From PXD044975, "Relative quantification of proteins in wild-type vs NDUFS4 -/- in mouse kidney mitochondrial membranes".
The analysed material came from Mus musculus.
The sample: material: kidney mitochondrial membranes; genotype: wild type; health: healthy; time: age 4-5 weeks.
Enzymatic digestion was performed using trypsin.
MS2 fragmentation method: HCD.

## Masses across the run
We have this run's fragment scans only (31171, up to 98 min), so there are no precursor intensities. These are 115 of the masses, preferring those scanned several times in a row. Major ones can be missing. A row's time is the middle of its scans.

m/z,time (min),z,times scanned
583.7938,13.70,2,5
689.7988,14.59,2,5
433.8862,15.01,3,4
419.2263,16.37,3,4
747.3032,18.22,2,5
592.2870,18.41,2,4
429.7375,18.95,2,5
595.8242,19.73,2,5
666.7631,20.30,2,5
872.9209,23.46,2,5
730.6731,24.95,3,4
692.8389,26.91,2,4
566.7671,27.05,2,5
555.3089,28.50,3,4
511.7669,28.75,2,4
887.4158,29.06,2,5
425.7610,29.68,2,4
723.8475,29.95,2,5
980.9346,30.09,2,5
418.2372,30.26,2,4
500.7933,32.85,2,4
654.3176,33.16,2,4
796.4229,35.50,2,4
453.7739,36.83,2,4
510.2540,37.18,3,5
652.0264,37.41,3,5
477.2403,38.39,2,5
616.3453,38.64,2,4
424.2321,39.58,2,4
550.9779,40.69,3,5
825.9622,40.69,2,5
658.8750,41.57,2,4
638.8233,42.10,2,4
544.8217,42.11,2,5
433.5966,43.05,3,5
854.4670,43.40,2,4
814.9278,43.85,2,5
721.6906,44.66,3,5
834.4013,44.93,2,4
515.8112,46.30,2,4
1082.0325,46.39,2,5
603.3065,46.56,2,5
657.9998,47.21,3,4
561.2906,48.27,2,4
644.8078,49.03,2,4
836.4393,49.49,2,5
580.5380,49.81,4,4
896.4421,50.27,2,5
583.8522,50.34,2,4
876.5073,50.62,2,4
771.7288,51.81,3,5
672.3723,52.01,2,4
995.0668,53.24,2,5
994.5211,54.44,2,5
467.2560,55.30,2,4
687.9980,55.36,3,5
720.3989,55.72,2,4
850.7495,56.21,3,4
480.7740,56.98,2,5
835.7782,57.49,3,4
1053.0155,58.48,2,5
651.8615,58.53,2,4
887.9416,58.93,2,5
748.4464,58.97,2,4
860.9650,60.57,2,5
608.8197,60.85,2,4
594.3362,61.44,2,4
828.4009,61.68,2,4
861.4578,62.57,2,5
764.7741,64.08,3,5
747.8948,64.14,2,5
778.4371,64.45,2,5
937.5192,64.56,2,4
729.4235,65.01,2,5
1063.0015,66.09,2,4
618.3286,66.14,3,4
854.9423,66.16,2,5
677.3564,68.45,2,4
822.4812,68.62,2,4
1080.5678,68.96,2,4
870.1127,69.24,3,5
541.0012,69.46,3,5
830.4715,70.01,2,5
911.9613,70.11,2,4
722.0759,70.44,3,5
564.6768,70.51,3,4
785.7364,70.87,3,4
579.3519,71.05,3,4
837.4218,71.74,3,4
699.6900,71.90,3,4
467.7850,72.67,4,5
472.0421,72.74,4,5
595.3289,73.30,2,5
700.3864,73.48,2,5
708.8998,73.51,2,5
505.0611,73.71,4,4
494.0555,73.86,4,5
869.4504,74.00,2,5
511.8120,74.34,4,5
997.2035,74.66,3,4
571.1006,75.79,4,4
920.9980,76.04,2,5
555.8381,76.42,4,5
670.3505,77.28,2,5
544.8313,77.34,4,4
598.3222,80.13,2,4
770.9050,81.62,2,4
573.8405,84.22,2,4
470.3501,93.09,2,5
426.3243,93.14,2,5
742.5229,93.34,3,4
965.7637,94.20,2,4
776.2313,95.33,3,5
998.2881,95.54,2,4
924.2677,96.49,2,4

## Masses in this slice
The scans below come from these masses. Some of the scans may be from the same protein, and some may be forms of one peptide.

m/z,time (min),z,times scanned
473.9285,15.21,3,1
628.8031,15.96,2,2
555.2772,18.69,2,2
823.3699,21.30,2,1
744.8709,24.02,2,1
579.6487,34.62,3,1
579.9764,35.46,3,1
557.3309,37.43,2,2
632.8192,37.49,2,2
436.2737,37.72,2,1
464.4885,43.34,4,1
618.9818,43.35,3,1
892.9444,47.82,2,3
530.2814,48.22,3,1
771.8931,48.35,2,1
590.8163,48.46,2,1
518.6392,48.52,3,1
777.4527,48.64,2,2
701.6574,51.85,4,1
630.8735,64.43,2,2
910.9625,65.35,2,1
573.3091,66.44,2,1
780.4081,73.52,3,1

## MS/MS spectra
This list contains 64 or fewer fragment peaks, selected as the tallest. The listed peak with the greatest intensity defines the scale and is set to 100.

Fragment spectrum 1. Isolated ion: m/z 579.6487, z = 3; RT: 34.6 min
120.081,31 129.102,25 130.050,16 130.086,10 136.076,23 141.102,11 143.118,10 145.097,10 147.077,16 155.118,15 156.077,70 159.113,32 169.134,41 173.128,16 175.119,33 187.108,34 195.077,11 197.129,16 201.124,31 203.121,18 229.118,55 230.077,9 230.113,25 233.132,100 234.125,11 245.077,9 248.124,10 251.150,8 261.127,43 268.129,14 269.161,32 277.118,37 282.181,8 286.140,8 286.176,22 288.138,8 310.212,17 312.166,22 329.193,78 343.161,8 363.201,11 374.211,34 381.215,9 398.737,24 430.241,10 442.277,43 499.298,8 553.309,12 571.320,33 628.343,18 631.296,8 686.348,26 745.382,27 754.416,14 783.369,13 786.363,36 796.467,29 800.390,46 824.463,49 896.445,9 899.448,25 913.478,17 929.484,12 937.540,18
Proposed peptides:
* TQLREPVLNDELPGR: secure, 99%
Fragment ions:
329.19  y3
824.46  b7
800.39  y7
442.28  y4
175.12  y1
571.32  y5
796.47  a7
686.35  y6
230.11  b2
312.17  y3-NH3
628.34  b5
937.54  b8
913.48  y8
310.21  internal-PVL
754.42  y13++
783.37  y7-NH3
553.31  y5-H2O
363.20  b6++
896.45  y8-NH3
499.30  b4
343.16  internal-LND

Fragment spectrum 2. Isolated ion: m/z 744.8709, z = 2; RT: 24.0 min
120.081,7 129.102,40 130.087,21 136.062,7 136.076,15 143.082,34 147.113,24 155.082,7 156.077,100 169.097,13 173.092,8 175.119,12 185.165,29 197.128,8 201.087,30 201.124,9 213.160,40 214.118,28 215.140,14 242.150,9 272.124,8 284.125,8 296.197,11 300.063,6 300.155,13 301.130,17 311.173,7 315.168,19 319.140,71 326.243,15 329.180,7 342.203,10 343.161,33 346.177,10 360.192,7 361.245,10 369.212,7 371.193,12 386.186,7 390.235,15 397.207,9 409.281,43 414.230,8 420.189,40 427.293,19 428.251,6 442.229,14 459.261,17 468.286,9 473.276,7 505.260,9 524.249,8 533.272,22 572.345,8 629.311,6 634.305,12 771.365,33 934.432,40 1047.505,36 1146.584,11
Proposed peptides:
* AAAEVLYHEDGSVK: secure, 99%
Fragment ions:
934.43  y8
129.10  y1-H2O
1047.51  y9
143.08  b2
771.37  y7
343.16  b4
214.12  b3
147.11  y1
130.09  y1-NH3
315.17  a4
136.08  Imm-Y
390.24  y4
442.23  b5
300.16  internal-AEV
634.31  y6
371.19  internal-AAEV
1146.58  y10
342.20  internal-EVL
505.26  y5
272.12  internal-AAE
386.19  y7++
629.31  y11-H2O++

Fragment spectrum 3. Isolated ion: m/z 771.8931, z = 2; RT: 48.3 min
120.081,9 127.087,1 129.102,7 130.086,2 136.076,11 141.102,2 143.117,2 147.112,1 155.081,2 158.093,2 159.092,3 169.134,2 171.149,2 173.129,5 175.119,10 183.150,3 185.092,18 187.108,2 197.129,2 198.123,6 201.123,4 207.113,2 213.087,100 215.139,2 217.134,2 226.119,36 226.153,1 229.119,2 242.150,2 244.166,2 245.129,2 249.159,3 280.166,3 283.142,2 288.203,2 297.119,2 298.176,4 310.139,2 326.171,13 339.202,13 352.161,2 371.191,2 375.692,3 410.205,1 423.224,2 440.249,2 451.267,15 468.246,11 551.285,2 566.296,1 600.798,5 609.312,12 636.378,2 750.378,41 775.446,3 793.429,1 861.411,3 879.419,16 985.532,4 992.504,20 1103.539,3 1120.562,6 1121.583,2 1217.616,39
Proposed peptides:
* PDIPQLEPSDYLR: secure, 99%
Fragment ions:
213.09  b2
750.38  y6
1217.62  y10
226.12  internal-PQ
992.50  y8
185.09  a2
879.42  y7
451.27  y3
339.20  internal-IPQ
326.17  b3
609.31  y10++
136.08  Imm-Y
468.25  internal-PQLE
175.12  y1
198.12  internal-PQ-CO
1120.56  y9
600.80  y10-NH3++
298.18  a3
201.12  internal-DI-CO
1103.54  y9-NH3
375.69  y6++
861.41  y7-H2O
551.29  b5
242.15  internal-QL
288.20  y2
423.22  b4
371.19  internal-QLE
158.09  y1-NH3
229.12  internal-DI
566.30  y4

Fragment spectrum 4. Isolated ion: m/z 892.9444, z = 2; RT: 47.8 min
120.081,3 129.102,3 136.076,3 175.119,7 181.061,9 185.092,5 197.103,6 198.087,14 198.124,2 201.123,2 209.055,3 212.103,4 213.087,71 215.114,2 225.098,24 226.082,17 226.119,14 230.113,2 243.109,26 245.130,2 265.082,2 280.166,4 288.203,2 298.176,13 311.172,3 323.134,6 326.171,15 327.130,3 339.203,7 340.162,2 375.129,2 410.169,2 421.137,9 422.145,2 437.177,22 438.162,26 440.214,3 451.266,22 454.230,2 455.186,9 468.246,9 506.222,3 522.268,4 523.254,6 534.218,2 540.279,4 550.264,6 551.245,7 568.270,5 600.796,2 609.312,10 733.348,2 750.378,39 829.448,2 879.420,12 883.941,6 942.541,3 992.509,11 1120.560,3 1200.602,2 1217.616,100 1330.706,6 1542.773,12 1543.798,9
Against scan 3, the neutral mass is about 242.10 Da heavier. Recurring here: that scan's y2, y3, y6, y7, y8, y9, y10 and y10++. Moved by the same mass: scan 3's b2 to 455.19 (b4 here), b3 to 568.27 (b5 here).
Proposed peptides:
* QNPDIPQLEPSDYLR: secure, 99%
Fragment ions:
1217.62  y10
213.09  internal-PD
750.38  y6
438.16  b4-NH3
243.11  b2
225.10  b2-H2O
451.27  y3
437.18  b4-H2O
226.08  b2-NH3
326.17  internal-PDI
226.12  internal-PQ
879.42  y7
1542.77  y13
992.51  y8
609.31  y10++
468.25  internal-PQLE
455.19  b4
551.25  b5-NH3
175.12  y1
339.20  internal-IPQ
323.13  b3-NH3
550.26  b5-H2O
1330.71  y11
883.94  precursor-H2O++
568.27  b5
185.09  internal-PS
212.10  internal-NP
540.28  a5
327.13  internal-NPD
1120.56  y9
440.21  y7++
136.08  Imm-Y
733.35  y6-NH3
198.12  internal-PQ-CO
340.16  b3
600.80  y10-NH3++
454.23  internal-DIPQ
288.20  y2
215.11  a2

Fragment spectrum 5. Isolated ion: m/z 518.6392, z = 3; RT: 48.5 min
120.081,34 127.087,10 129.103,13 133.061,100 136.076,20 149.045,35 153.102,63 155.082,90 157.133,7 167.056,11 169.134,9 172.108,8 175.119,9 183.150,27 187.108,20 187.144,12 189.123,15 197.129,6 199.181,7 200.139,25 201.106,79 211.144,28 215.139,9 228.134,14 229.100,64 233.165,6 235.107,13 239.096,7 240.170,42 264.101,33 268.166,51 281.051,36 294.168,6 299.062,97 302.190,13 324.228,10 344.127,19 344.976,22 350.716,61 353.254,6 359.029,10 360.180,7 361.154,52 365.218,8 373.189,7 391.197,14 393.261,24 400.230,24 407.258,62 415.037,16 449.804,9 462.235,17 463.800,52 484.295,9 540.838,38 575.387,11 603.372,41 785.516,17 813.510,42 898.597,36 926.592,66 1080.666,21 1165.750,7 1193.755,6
Proposed peptides:
* HRIPVPILPGLPMN: secure, 99%
Fragment ions:
133.06  y1
926.59  b8
350.72  b6++
463.80  b8++
361.15  y3
268.17  internal-LPG
813.51  b7
603.37  b5
540.84  b10++
898.60  a8
264.10  y2
1080.67  b10
344.13  y3-NH3
785.52  a7
302.19  b5++
324.23  internal-PIL
365.22  internal-PGLP
1165.75  a11
294.17  b2
1193.76  b11

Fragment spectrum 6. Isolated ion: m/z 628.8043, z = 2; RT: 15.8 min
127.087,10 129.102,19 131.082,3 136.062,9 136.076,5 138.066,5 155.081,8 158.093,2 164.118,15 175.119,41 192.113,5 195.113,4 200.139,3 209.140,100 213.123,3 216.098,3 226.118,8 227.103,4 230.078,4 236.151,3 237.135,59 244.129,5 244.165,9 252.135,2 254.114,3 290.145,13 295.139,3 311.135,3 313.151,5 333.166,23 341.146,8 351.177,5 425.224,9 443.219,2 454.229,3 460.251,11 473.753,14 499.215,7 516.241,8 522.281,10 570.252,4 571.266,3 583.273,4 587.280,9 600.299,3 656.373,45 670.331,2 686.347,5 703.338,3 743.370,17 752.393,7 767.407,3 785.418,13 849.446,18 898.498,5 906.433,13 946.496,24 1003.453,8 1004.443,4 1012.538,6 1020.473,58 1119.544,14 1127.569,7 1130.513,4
Proposed peptides:
* HVNYGVAPEDR: secure, 99%
Fragment ions:
209.14  a2
237.14  b2
1020.47  y9
175.12  y1
333.17  b3-H2O
743.37  y7
1119.54  y10
906.43  y8
290.15  y2
587.28  y5
1003.45  y9-NH3
516.24  y4
499.22  y4-NH3
686.35  y6
136.08  Imm-Y
351.18  b3
227.10  internal-PE
570.25  y5-NH3
571.27  b5
670.33  b6
158.09  y1-NH3

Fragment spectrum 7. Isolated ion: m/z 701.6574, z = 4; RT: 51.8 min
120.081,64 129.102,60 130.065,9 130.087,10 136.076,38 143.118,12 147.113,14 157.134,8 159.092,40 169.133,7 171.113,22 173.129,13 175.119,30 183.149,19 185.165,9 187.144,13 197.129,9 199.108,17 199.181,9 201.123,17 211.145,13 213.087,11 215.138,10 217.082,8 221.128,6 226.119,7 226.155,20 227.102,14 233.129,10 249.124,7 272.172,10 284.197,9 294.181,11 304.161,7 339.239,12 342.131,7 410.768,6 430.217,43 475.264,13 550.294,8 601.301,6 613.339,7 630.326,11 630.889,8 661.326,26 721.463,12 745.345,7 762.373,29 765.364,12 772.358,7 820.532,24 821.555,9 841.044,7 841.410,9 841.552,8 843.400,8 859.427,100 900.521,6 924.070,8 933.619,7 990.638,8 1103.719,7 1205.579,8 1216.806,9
Proposed peptides:
* LPKPTLAVIGLIKPLGSM[+15.9949]VPTGETQAR: secure, 99%
Fragment ions:
859.43  y8
430.22  y8++
175.12  y1
762.37  y7
661.33  y6
820.53  b8
183.15  a2
211.15  b2
475.26  y4
721.46  b7
339.24  b3
841.41  y8-H2O
1216.81  b12
284.20  internal-LAV
841.55  b17-H2O++ isotope
990.64  b10
745.35  y7-NH3
933.62  b9
841.04  b17-H2O++
1103.72  b11
601.30  internal-PLGSM[+15.9949]V
410.77  b8++

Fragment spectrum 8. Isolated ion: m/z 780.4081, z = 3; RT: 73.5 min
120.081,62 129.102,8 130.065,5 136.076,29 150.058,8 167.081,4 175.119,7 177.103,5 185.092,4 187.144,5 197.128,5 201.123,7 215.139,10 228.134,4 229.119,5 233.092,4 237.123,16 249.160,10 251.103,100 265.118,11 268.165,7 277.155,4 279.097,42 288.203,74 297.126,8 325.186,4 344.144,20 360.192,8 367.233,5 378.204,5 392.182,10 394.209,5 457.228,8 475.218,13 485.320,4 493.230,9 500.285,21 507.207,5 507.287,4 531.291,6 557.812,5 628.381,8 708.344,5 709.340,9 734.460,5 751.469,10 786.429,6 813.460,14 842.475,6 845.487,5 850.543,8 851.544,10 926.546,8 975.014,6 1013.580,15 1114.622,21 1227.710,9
Proposed peptides:
* DYITYIDDLLTSINAKPDLR: secure, 99%
Fragment ions:
251.10  a2
288.20  y2
279.10  b2
136.08  Imm-Y
1114.62  y10
500.29  y4
344.14  internal-IDD
237.12  internal-TY-CO
1013.58  y9
813.46  y7
475.22  b4-H2O
265.12  internal-TY
215.14  internal-IT
249.16  internal-YI-CO
392.18  b3
493.23  b4
1227.71  y11
360.19  internal-YIT-H2O
628.38  y5
926.55  y8
457.23  internal-IDDL
201.12  internal-SI
175.12  y1
842.48  y15++
197.13  internal-IT-H2O
378.20  internal-YIT
229.12  internal-ID
187.14  internal-IT-CO
507.21  internal-YIDD
557.81  y10++
507.29  y9++
277.16  internal-YI
228.13  internal-IN

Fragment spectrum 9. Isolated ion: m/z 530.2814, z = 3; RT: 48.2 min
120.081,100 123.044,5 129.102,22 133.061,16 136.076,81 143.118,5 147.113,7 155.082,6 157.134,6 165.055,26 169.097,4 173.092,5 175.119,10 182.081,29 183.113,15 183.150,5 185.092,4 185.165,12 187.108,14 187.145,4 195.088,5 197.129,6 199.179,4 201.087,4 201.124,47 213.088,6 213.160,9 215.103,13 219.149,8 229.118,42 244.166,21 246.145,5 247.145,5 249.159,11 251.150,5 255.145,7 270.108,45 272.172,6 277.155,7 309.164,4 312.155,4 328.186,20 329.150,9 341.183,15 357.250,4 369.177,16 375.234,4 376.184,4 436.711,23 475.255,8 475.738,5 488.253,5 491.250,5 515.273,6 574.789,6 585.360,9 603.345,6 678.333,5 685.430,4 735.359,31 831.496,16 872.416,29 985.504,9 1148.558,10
Proposed peptides:
* IDVIYLHGYGWPR: secure, 99%
Fragment ions:
136.08  Imm-Y
201.12  a2
229.12  b2
735.36  y6
872.42  y7
436.71  y7++
328.19  b3
175.12  y1
1148.56  y9
985.50  y8
255.15  y2-NH3
574.79  y9++
272.17  y2
515.27  y4
678.33  y5
491.25  internal-DVIY

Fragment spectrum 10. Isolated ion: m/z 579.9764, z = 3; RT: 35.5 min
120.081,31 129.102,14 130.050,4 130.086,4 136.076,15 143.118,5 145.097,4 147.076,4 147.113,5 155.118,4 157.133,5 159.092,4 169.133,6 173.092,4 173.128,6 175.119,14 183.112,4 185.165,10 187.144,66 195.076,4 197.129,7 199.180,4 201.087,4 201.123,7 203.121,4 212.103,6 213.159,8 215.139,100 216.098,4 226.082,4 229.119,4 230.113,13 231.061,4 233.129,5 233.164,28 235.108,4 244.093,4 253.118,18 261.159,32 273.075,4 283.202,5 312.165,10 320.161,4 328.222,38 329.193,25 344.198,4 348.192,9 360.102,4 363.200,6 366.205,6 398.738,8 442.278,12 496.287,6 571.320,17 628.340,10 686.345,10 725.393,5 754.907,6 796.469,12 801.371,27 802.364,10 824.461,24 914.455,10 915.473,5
Compared with scan 1, this peptide measures about 0.98 Da heavier. The peaks in common include that scan's b5, b6++, b7, y1, y3, y4, y5 and y6. Shifted by that mass, divided by the ion's charge: scan 1's y7 to 801.37, y8 to 914.46, y13++ to 754.91.
Proposed peptides:
* TQLREPVLN[+0.9840]DELPGR: secure, 99%
Fragment ions:
801.37  y7
329.19  y3
824.46  b7
571.32  y5
175.12  y1
230.11  b2
796.47  a7
442.28  y4
312.17  y3-NH3
914.46  y8
686.35  y6
628.34  b5
363.20  b6++
754.91  y13++
212.10  b2-H2O
496.29  internal-LREP
725.39  b6
360.10  internal-N[+0.9840]DE

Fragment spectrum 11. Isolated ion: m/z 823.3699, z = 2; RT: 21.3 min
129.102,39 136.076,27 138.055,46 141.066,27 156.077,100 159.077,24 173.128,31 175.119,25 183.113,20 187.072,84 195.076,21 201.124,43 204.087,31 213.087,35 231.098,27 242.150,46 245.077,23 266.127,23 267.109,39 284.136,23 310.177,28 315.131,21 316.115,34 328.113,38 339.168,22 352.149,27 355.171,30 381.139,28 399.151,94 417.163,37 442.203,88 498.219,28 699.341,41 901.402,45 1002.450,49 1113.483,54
Proposed peptides:
* ADETVQTSDGSISAQH: secure, 99%
Fragment ions:
156.08  y1
399.15  b4-H2O
442.20  y4
187.07  b2
1113.48  y11-NH3
1002.45  y10
901.40  y9
201.12  internal-TV
699.34  y7
267.11  y2-NH3
417.16  b4
213.09  internal-ET-H2O
316.12  b3
173.13  internal-TV-CO
355.17  y3
498.22  b5-H2O
231.10  internal-ET
159.08  a2
284.14  y2
245.08  internal-DE
266.13  y2-H2O
183.11  internal-TV-H2O

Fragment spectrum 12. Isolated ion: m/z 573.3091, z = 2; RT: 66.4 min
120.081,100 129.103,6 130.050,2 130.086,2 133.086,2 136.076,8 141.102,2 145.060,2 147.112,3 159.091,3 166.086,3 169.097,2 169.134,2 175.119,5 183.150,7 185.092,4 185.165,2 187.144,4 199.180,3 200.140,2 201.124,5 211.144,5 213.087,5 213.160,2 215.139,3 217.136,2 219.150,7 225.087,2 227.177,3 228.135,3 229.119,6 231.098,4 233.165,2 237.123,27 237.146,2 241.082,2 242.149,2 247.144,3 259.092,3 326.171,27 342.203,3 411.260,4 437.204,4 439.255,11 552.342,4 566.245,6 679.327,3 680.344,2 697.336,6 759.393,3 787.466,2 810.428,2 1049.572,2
Proposed peptides:
* EEPIDIIVFA: favoured, 65%
Fragment ions:
120.08  Imm-F
237.12  y2
326.17  internal-PID
439.26  internal-PIDI
183.15  internal-PI-CO
219.15  internal-VF-CO
566.25  b5-H2O
697.34  b6
229.12  internal-ID
201.12  internal-ID-CO
211.14  internal-PI
552.34  internal-PIDII
231.10  a2
199.18  internal-II-CO
247.14  internal-VF
679.33  b6-H2O
227.18  internal-II
259.09  b2
342.20  internal-IDI
241.08  b2-H2O
185.17  internal-IV-CO
810.43  b7
213.16  internal-IV

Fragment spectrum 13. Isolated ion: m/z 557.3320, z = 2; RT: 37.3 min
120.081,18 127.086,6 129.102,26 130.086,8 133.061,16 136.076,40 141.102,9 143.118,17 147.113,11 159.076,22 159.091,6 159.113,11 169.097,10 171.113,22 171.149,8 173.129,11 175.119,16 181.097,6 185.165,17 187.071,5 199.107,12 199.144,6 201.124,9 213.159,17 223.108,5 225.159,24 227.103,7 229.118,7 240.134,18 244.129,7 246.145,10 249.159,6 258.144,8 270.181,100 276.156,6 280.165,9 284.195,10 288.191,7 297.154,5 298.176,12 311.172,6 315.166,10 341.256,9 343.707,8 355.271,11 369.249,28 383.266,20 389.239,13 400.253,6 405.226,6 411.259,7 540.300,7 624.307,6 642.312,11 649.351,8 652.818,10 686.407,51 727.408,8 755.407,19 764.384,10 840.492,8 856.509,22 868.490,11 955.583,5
Proposed peptides:
* ASVGLPTVLEK: secure, 99%
Fragment ions:
270.18  internal-VGL
686.41  y6
129.10  y1-H2O
856.51  y8
159.08  b2
240.13  b3-H2O
389.24  y3
298.18  internal-PTV
147.11  y1
315.17  b4
280.17  internal-PTV-H2O
343.71  y6++
130.09  y1-NH3
258.14  b3
244.13  internal-SVG
540.30  internal-PTVLE
411.26  internal-LPTV
400.25  y7++
276.16  y2
955.58  y9
297.15  b4-H2O

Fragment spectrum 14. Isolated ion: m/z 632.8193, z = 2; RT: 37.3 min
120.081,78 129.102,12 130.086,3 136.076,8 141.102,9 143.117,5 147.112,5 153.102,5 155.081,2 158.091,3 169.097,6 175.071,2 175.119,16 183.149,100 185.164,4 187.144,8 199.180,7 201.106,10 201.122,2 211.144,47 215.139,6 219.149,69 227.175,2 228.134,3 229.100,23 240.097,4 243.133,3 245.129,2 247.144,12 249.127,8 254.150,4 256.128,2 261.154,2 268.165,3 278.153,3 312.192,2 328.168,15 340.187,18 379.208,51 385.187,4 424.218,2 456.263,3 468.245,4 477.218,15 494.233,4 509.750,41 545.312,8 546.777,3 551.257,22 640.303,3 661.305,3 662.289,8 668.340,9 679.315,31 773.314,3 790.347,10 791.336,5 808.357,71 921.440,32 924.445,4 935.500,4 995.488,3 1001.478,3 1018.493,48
Proposed peptides:
* FVPLEQGDGFR: secure, 99%
Fragment ions:
183.15  internal-PL-CO
120.08  Imm-F
808.36  y7
219.15  a2
379.21  y3
1018.49  y9
211.14  internal-PL
509.75  y9++
921.44  y8
679.32  y6
551.26  y5
340.19  internal-PLE
175.12  y1
247.14  b2
790.35  y7-H2O
662.29  y6-NH3
215.14  internal-LE-CO
791.34  y7-NH3
494.23  y4
468.25  internal-PLEQ
243.13  internal-LE
158.09  y1-NH3
661.31  y6-H2O

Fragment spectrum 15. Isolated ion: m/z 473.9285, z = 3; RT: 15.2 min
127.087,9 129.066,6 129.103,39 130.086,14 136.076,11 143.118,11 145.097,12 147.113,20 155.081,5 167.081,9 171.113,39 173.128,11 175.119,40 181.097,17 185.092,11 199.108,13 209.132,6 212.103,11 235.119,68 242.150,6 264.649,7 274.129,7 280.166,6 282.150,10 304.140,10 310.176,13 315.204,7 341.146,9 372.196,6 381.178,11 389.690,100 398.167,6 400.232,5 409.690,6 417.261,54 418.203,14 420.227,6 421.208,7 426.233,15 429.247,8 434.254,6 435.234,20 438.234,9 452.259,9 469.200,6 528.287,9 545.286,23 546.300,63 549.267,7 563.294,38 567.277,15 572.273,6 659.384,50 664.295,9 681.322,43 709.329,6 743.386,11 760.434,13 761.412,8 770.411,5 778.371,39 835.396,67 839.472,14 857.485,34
Proposed peptides:
* HPSIQPTLEGGKR: secure, 99%
Fragment ions:
235.12  b2
546.30  y5
417.26  y4
659.38  y6
175.12  y1
171.11  internal-PT-CO
563.29  b5
857.49  y8
545.29  b5-H2O
435.23  b4
181.10  internal-PT-H2O
426.23  internal-PSIQ
839.47  y8-H2O
760.43  y7
199.11  internal-PT
743.39  b7-H2O
185.09  internal-PS
304.14  b3-H2O
282.15  b5++
167.08  internal-PS-H2O
528.29  y5-H2O
429.25  y8++
264.65  y5-H2O++
372.20  b7-H2O++
242.15  internal-IQ
209.13  y4++
400.23  y4-NH3

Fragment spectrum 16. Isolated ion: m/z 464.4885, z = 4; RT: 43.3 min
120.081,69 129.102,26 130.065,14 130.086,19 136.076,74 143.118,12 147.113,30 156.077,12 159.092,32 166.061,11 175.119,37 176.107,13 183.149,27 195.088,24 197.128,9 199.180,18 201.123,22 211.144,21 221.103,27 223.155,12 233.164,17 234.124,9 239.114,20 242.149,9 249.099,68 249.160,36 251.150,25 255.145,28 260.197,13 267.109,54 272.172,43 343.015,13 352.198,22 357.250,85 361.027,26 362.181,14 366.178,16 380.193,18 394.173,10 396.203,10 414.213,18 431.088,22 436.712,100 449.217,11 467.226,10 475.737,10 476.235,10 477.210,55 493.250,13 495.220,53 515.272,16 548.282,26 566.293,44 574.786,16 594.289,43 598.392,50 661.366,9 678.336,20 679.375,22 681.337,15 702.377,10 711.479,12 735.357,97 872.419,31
Relative to scan 9, this peptide measures about 266.10 Da heavier. The peaks in common include scan 9's y1, y2, y4, y5, y6, y7, y7++ and y9++. Shifted by that mass: scan 9's b2 to 495.22 (b4 here), b3 to 594.29 (b5 here).
Proposed peptides:
* EHIDVIYLHGYGWPR: secure, 99%
Fragment ions:
436.71  y7++
735.36  y6
136.08  Imm-Y
249.10  b2-H2O
477.21  b4-H2O
267.11  b2
495.22  b4
566.29  a5
272.17  y2
594.29  b5
175.12  y1
159.09  Imm-W
872.42  y7
255.15  y2-NH3
251.15  internal-HI
195.09  internal-HG
352.20  a3
239.11  a2
678.34  y5
414.21  internal-YLH
380.19  b3
515.27  y4
574.79  y9++
366.18  internal-HID
362.18  b3-H2O
493.25  y8++
223.16  internal-HI-CO
467.23  a4

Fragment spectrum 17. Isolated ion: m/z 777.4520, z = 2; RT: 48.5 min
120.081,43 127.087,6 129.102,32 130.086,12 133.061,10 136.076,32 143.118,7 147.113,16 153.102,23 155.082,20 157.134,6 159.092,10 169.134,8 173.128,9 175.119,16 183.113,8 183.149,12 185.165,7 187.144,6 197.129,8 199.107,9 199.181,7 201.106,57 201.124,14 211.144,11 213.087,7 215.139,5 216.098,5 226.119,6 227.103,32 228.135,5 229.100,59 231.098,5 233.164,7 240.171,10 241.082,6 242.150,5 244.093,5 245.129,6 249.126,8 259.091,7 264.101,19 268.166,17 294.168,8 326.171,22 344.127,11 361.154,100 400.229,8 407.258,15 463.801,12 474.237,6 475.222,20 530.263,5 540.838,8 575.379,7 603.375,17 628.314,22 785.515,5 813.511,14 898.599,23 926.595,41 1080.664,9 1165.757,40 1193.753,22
The same neutral mass as scan 5, at another charge and at about the same time. The peaks in common include that scan's b8, b8++, b10, b10++, b11, y1, y2 and y3.
Proposed peptides:
* HRIPVPILPGLPMN: secure, 99%
Fragment ions:
361.15  y3
926.60  b8
1165.76  a11
898.60  a8
1193.75  b11
628.31  y6
264.10  y2
268.17  internal-LPG
603.38  b5
813.51  b7
463.80  b8++
344.13  y3-NH3
133.06  y1
1080.66  b10
540.84  b10++
294.17  b2
575.38  a5
474.24  y4
785.52  a7

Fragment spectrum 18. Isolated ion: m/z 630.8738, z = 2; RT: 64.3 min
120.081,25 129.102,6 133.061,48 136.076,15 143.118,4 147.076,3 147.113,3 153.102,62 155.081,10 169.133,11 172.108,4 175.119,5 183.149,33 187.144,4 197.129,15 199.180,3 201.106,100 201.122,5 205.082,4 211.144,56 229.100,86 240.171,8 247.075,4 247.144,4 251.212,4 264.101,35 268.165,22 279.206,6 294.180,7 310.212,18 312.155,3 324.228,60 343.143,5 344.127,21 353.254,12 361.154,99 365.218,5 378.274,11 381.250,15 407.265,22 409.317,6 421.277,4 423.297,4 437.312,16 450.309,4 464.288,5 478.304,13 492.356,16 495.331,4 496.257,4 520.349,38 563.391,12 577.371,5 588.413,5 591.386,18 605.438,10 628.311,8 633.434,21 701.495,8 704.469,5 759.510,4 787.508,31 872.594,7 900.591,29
Compared with scan 17, this peptide measures about 293.16 Da lighter. The peaks in common include that scan's y1, y2, y3 and y6. Moved by the same mass: scan 17's b5 to 310.21 (b3 here), b7 to 520.35 (b5 here), b8 to 633.43 (b6 here), b10 to 787.51 (b8 here), b11 to 900.59 (b9 here).
Proposed peptides:
* IPVPILPGLPMN: secure, 99%
Fragment ions:
201.11  internal-PM-CO
361.15  y3
229.10  internal-PM
324.23  internal-PIL
211.14  b2
133.06  y1
520.35  b5
264.10  y2
183.15  a2
787.51  b8
900.59  b9
407.27  b4
268.17  internal-LPG
633.43  b6
344.13  y3-NH3
310.21  b3
591.39  internal-PILPGL
492.36  a5
381.25  internal-ILPG
197.13  internal-PV
478.30  internal-PILPG
169.13  internal-PV-CO
605.44  a6
155.08  internal-PG
628.31  y6
294.18  internal-PVP
872.59  a9
343.14  y3-H2O
365.22  internal-PGLP
496.26  internal-PGLPM
423.30  internal-VPIL
247.08  y2-NH3
759.51  a8

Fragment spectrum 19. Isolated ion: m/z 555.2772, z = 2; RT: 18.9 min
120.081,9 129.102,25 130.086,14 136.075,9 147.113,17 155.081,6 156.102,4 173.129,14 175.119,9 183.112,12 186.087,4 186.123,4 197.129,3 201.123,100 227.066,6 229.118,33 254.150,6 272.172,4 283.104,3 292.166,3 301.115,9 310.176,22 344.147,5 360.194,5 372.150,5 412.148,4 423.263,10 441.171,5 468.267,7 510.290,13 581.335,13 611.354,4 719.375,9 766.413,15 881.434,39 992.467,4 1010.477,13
Proposed peptides:
* VEDGQASLYK: secure, 99%
Fragment ions:
201.12  a2
881.43  y8
229.12  b2
129.10  y1-H2O
310.18  y2
147.11  y1
766.41  y7
130.09  y1-NH3
510.29  y4
1010.48  y9
581.34  y5
423.26  y3
301.12  internal-DGQ
136.08  Imm-Y
372.15  internal-DGQA
344.15  b3
992.47  y9-H2O
186.09  internal-GQ
292.17  y2-H2O

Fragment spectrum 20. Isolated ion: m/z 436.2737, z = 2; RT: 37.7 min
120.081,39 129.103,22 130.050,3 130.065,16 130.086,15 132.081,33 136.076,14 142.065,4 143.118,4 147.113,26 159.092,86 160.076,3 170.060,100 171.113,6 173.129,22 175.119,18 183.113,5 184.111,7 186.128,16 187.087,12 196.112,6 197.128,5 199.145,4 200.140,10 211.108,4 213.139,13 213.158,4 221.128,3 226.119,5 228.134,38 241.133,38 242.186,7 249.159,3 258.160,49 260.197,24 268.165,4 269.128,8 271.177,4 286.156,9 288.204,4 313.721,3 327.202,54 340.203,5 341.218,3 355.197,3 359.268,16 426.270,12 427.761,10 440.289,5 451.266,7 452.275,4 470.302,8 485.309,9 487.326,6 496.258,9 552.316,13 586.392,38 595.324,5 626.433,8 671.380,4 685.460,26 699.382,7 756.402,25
Proposed peptides:
* WVVQVLK: secure, 99%
Fragment ions:
159.09  Imm-W
327.20  internal-VVQ
258.16  a2
586.39  y5
685.46  y6
147.11  y1
260.20  y2
129.10  y1-H2O
359.27  y3
130.09  y1-NH3
426.27  internal-VVQV
427.76  precursor-NH3++
496.26  b4-NH3
286.16  b2
470.30  y4-NH3
242.19  y2-H2O
487.33  y4
595.32  b5-NH3
440.29  internal-VQVL
341.22  internal-QVL

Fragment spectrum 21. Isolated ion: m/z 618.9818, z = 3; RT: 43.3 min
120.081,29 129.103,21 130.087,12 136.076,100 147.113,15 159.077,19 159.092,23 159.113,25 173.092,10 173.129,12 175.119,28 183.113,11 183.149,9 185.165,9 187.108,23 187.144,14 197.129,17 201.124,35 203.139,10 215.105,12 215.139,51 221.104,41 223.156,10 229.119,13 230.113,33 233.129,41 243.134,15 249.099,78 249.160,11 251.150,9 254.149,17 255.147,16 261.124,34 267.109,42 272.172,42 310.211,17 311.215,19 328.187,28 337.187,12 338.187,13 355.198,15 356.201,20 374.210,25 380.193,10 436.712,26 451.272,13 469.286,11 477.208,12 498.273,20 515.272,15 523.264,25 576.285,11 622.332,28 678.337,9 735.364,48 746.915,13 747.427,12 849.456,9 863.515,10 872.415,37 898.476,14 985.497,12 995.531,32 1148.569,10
Same neutral mass as scan 16, at another charge and at about the same time. Shared peaks include scan 16's b3, y1, y2, y4, y5, y6, y7 and y7++.
Proposed peptides:
* EHIDVIYLHGYGWPR: secure, 99%
Fragment ions:
136.08  Imm-Y
249.10  b2-H2O
735.36  y6
272.17  y2
267.11  b2
872.42  y7
328.19  internal-IDV
175.12  y1
436.71  y7++
159.09  Imm-W
255.15  y2-NH3
515.27  y4
985.50  y8
477.21  b4-H2O
1148.57  y9
380.19  b3
678.34  y5

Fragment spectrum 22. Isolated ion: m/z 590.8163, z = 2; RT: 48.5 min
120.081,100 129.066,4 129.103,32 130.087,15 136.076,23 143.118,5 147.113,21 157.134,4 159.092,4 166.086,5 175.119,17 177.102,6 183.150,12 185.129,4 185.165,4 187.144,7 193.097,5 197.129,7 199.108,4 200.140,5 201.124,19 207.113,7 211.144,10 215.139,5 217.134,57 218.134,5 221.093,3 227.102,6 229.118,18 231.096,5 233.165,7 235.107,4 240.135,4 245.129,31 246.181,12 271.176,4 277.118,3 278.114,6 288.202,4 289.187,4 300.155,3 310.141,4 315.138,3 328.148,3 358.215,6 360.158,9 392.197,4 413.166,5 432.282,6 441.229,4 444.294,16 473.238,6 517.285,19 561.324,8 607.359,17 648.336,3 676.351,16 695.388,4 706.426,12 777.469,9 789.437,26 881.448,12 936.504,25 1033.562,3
Proposed peptides:
* FPFLDESVVK: secure, 99%
Fragment ions:
120.08  Imm-F
217.13  a2
129.10  y1-H2O
245.13  b2
789.44  y7
936.50  y8
147.11  y1
201.12  internal-LD-CO
517.29  y9++
229.12  internal-LD
676.35  y6
130.09  y1-NH3
246.18  y2
561.32  y5
432.28  y4
473.24  internal-PFLD
358.22  internal-PFL
392.20  b3
1033.56  y9

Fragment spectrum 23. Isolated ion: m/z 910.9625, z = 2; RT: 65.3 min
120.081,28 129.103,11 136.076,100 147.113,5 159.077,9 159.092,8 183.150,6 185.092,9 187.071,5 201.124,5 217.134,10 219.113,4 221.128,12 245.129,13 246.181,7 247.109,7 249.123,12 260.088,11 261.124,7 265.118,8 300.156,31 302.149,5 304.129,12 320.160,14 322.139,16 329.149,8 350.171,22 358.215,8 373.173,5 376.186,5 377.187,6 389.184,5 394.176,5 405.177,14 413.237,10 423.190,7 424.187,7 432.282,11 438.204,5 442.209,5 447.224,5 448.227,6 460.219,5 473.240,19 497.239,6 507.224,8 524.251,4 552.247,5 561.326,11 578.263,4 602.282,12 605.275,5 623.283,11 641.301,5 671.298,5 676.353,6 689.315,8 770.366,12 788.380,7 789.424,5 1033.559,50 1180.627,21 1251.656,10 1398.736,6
Compared with scan 22, the neutral mass is about 640.29 Da heavier. The peaks in common include that scan's y1, y2, y4, y5, y6 and y9.
Proposed peptides:
* TGYTFAFPFLDESVVK: secure, 99%
Fragment ions:
136.08  Imm-Y
1033.56  y9
120.08  Imm-F
1180.63  y10
473.24  internal-PFLD
322.14  b3
320.16  internal-TFA
405.18  b4-H2O
245.13  internal-FP
249.12  internal-TF
221.13  internal-TF-CO
602.28  internal-PFLDE
304.13  b3-H2O
623.28  b6-H2O
432.28  y4
561.33  y5
129.10  y1-H2O
217.13  internal-FP-CO
1251.66  y11
159.08  b2
358.22  internal-PFL
265.12  internal-YT
689.32  internal-PFLDES
246.18  y2
423.19  b4
247.11  internal-YT-H2O
676.35  y6
1398.74  y12
552.25  b5-H2O
302.15  internal-TFA-H2O
641.30  b6
147.11  y1
376.19  internal-FLD
219.11  internal-FA

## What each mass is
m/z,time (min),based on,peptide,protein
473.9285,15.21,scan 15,HPSIQPTLEGGKR,Etfdh
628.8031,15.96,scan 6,HVNYGVAPEDR,Fmo1
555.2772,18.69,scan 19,VEDGQASLYK,Fmo1
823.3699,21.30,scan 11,ADETVQTSDGSISAQH,Cobll1
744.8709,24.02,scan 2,AAAEVLYHEDGSVK,Etfdh
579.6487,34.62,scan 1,TQLREPVLNDELPGR,Fmo1
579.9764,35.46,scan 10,TQLREPVLN[+0.9840]DELPGR,Fmo1
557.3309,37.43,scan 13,ASVGLPTVLEK,Ehhadh
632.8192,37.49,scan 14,FVPLEQGDGFR,Etfdh
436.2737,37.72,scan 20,WVVQVLK,Fmo1
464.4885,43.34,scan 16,EHIDVIYLHGYGWPR,Ehhadh
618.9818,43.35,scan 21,EHIDVIYLHGYGWPR,Ehhadh
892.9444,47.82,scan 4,QNPDIPQLEPSDYLR,Ehhadh
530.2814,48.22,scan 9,IDVIYLHGYGWPR,Ehhadh
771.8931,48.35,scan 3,PDIPQLEPSDYLR,Ehhadh
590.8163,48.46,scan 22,FPFLDESVVK,Fmo1
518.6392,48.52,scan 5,HRIPVPILPGLPMN,Etfdh
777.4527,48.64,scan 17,HRIPVPILPGLPMN,Etfdh
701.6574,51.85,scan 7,LPKPTLAVIGLIKPLGSM[+15.9949]VPTGETQAR,Fmo1
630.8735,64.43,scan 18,IPVPILPGLPMN,Etfdh
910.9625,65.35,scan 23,TGYTFAFPFLDESVVK,Fmo1
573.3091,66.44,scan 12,EEPIDIIVFA (uncertain),"Fmo1, if the peptide is right"
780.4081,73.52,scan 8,DYITYIDDLLTSINAKPDLR,Fmo1

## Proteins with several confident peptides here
- Scans 1, 6, 7, 8, 10, 19, 20, 22 and 23: 8 peptides of Flavin-containing monooxygenase 1 (Fmo1, P50285). These scans cover residues 266-291, 329-354, 361-394 and 431-450 of its 532 residues. Scan 12 may belong here too.
- Scans 2, 5, 14, 15, 17 and 18: 5 peptides of Electron transfer flavoprotein-ubiquinone oxidoreductase, mitochondrial (Etfdh, Q921G7). These scans cover residues 153-166, 198-211, 345-357 and 567-577 of its 616 residues.
- Scans 3, 4, 9, 13, 16 and 21: 5 peptides of Peroxisomal bifunctional enzyme (Ehhadh, Q9DBM2). These scans cover residues 639-653, 663-673 and 680-694 of its 718 residues.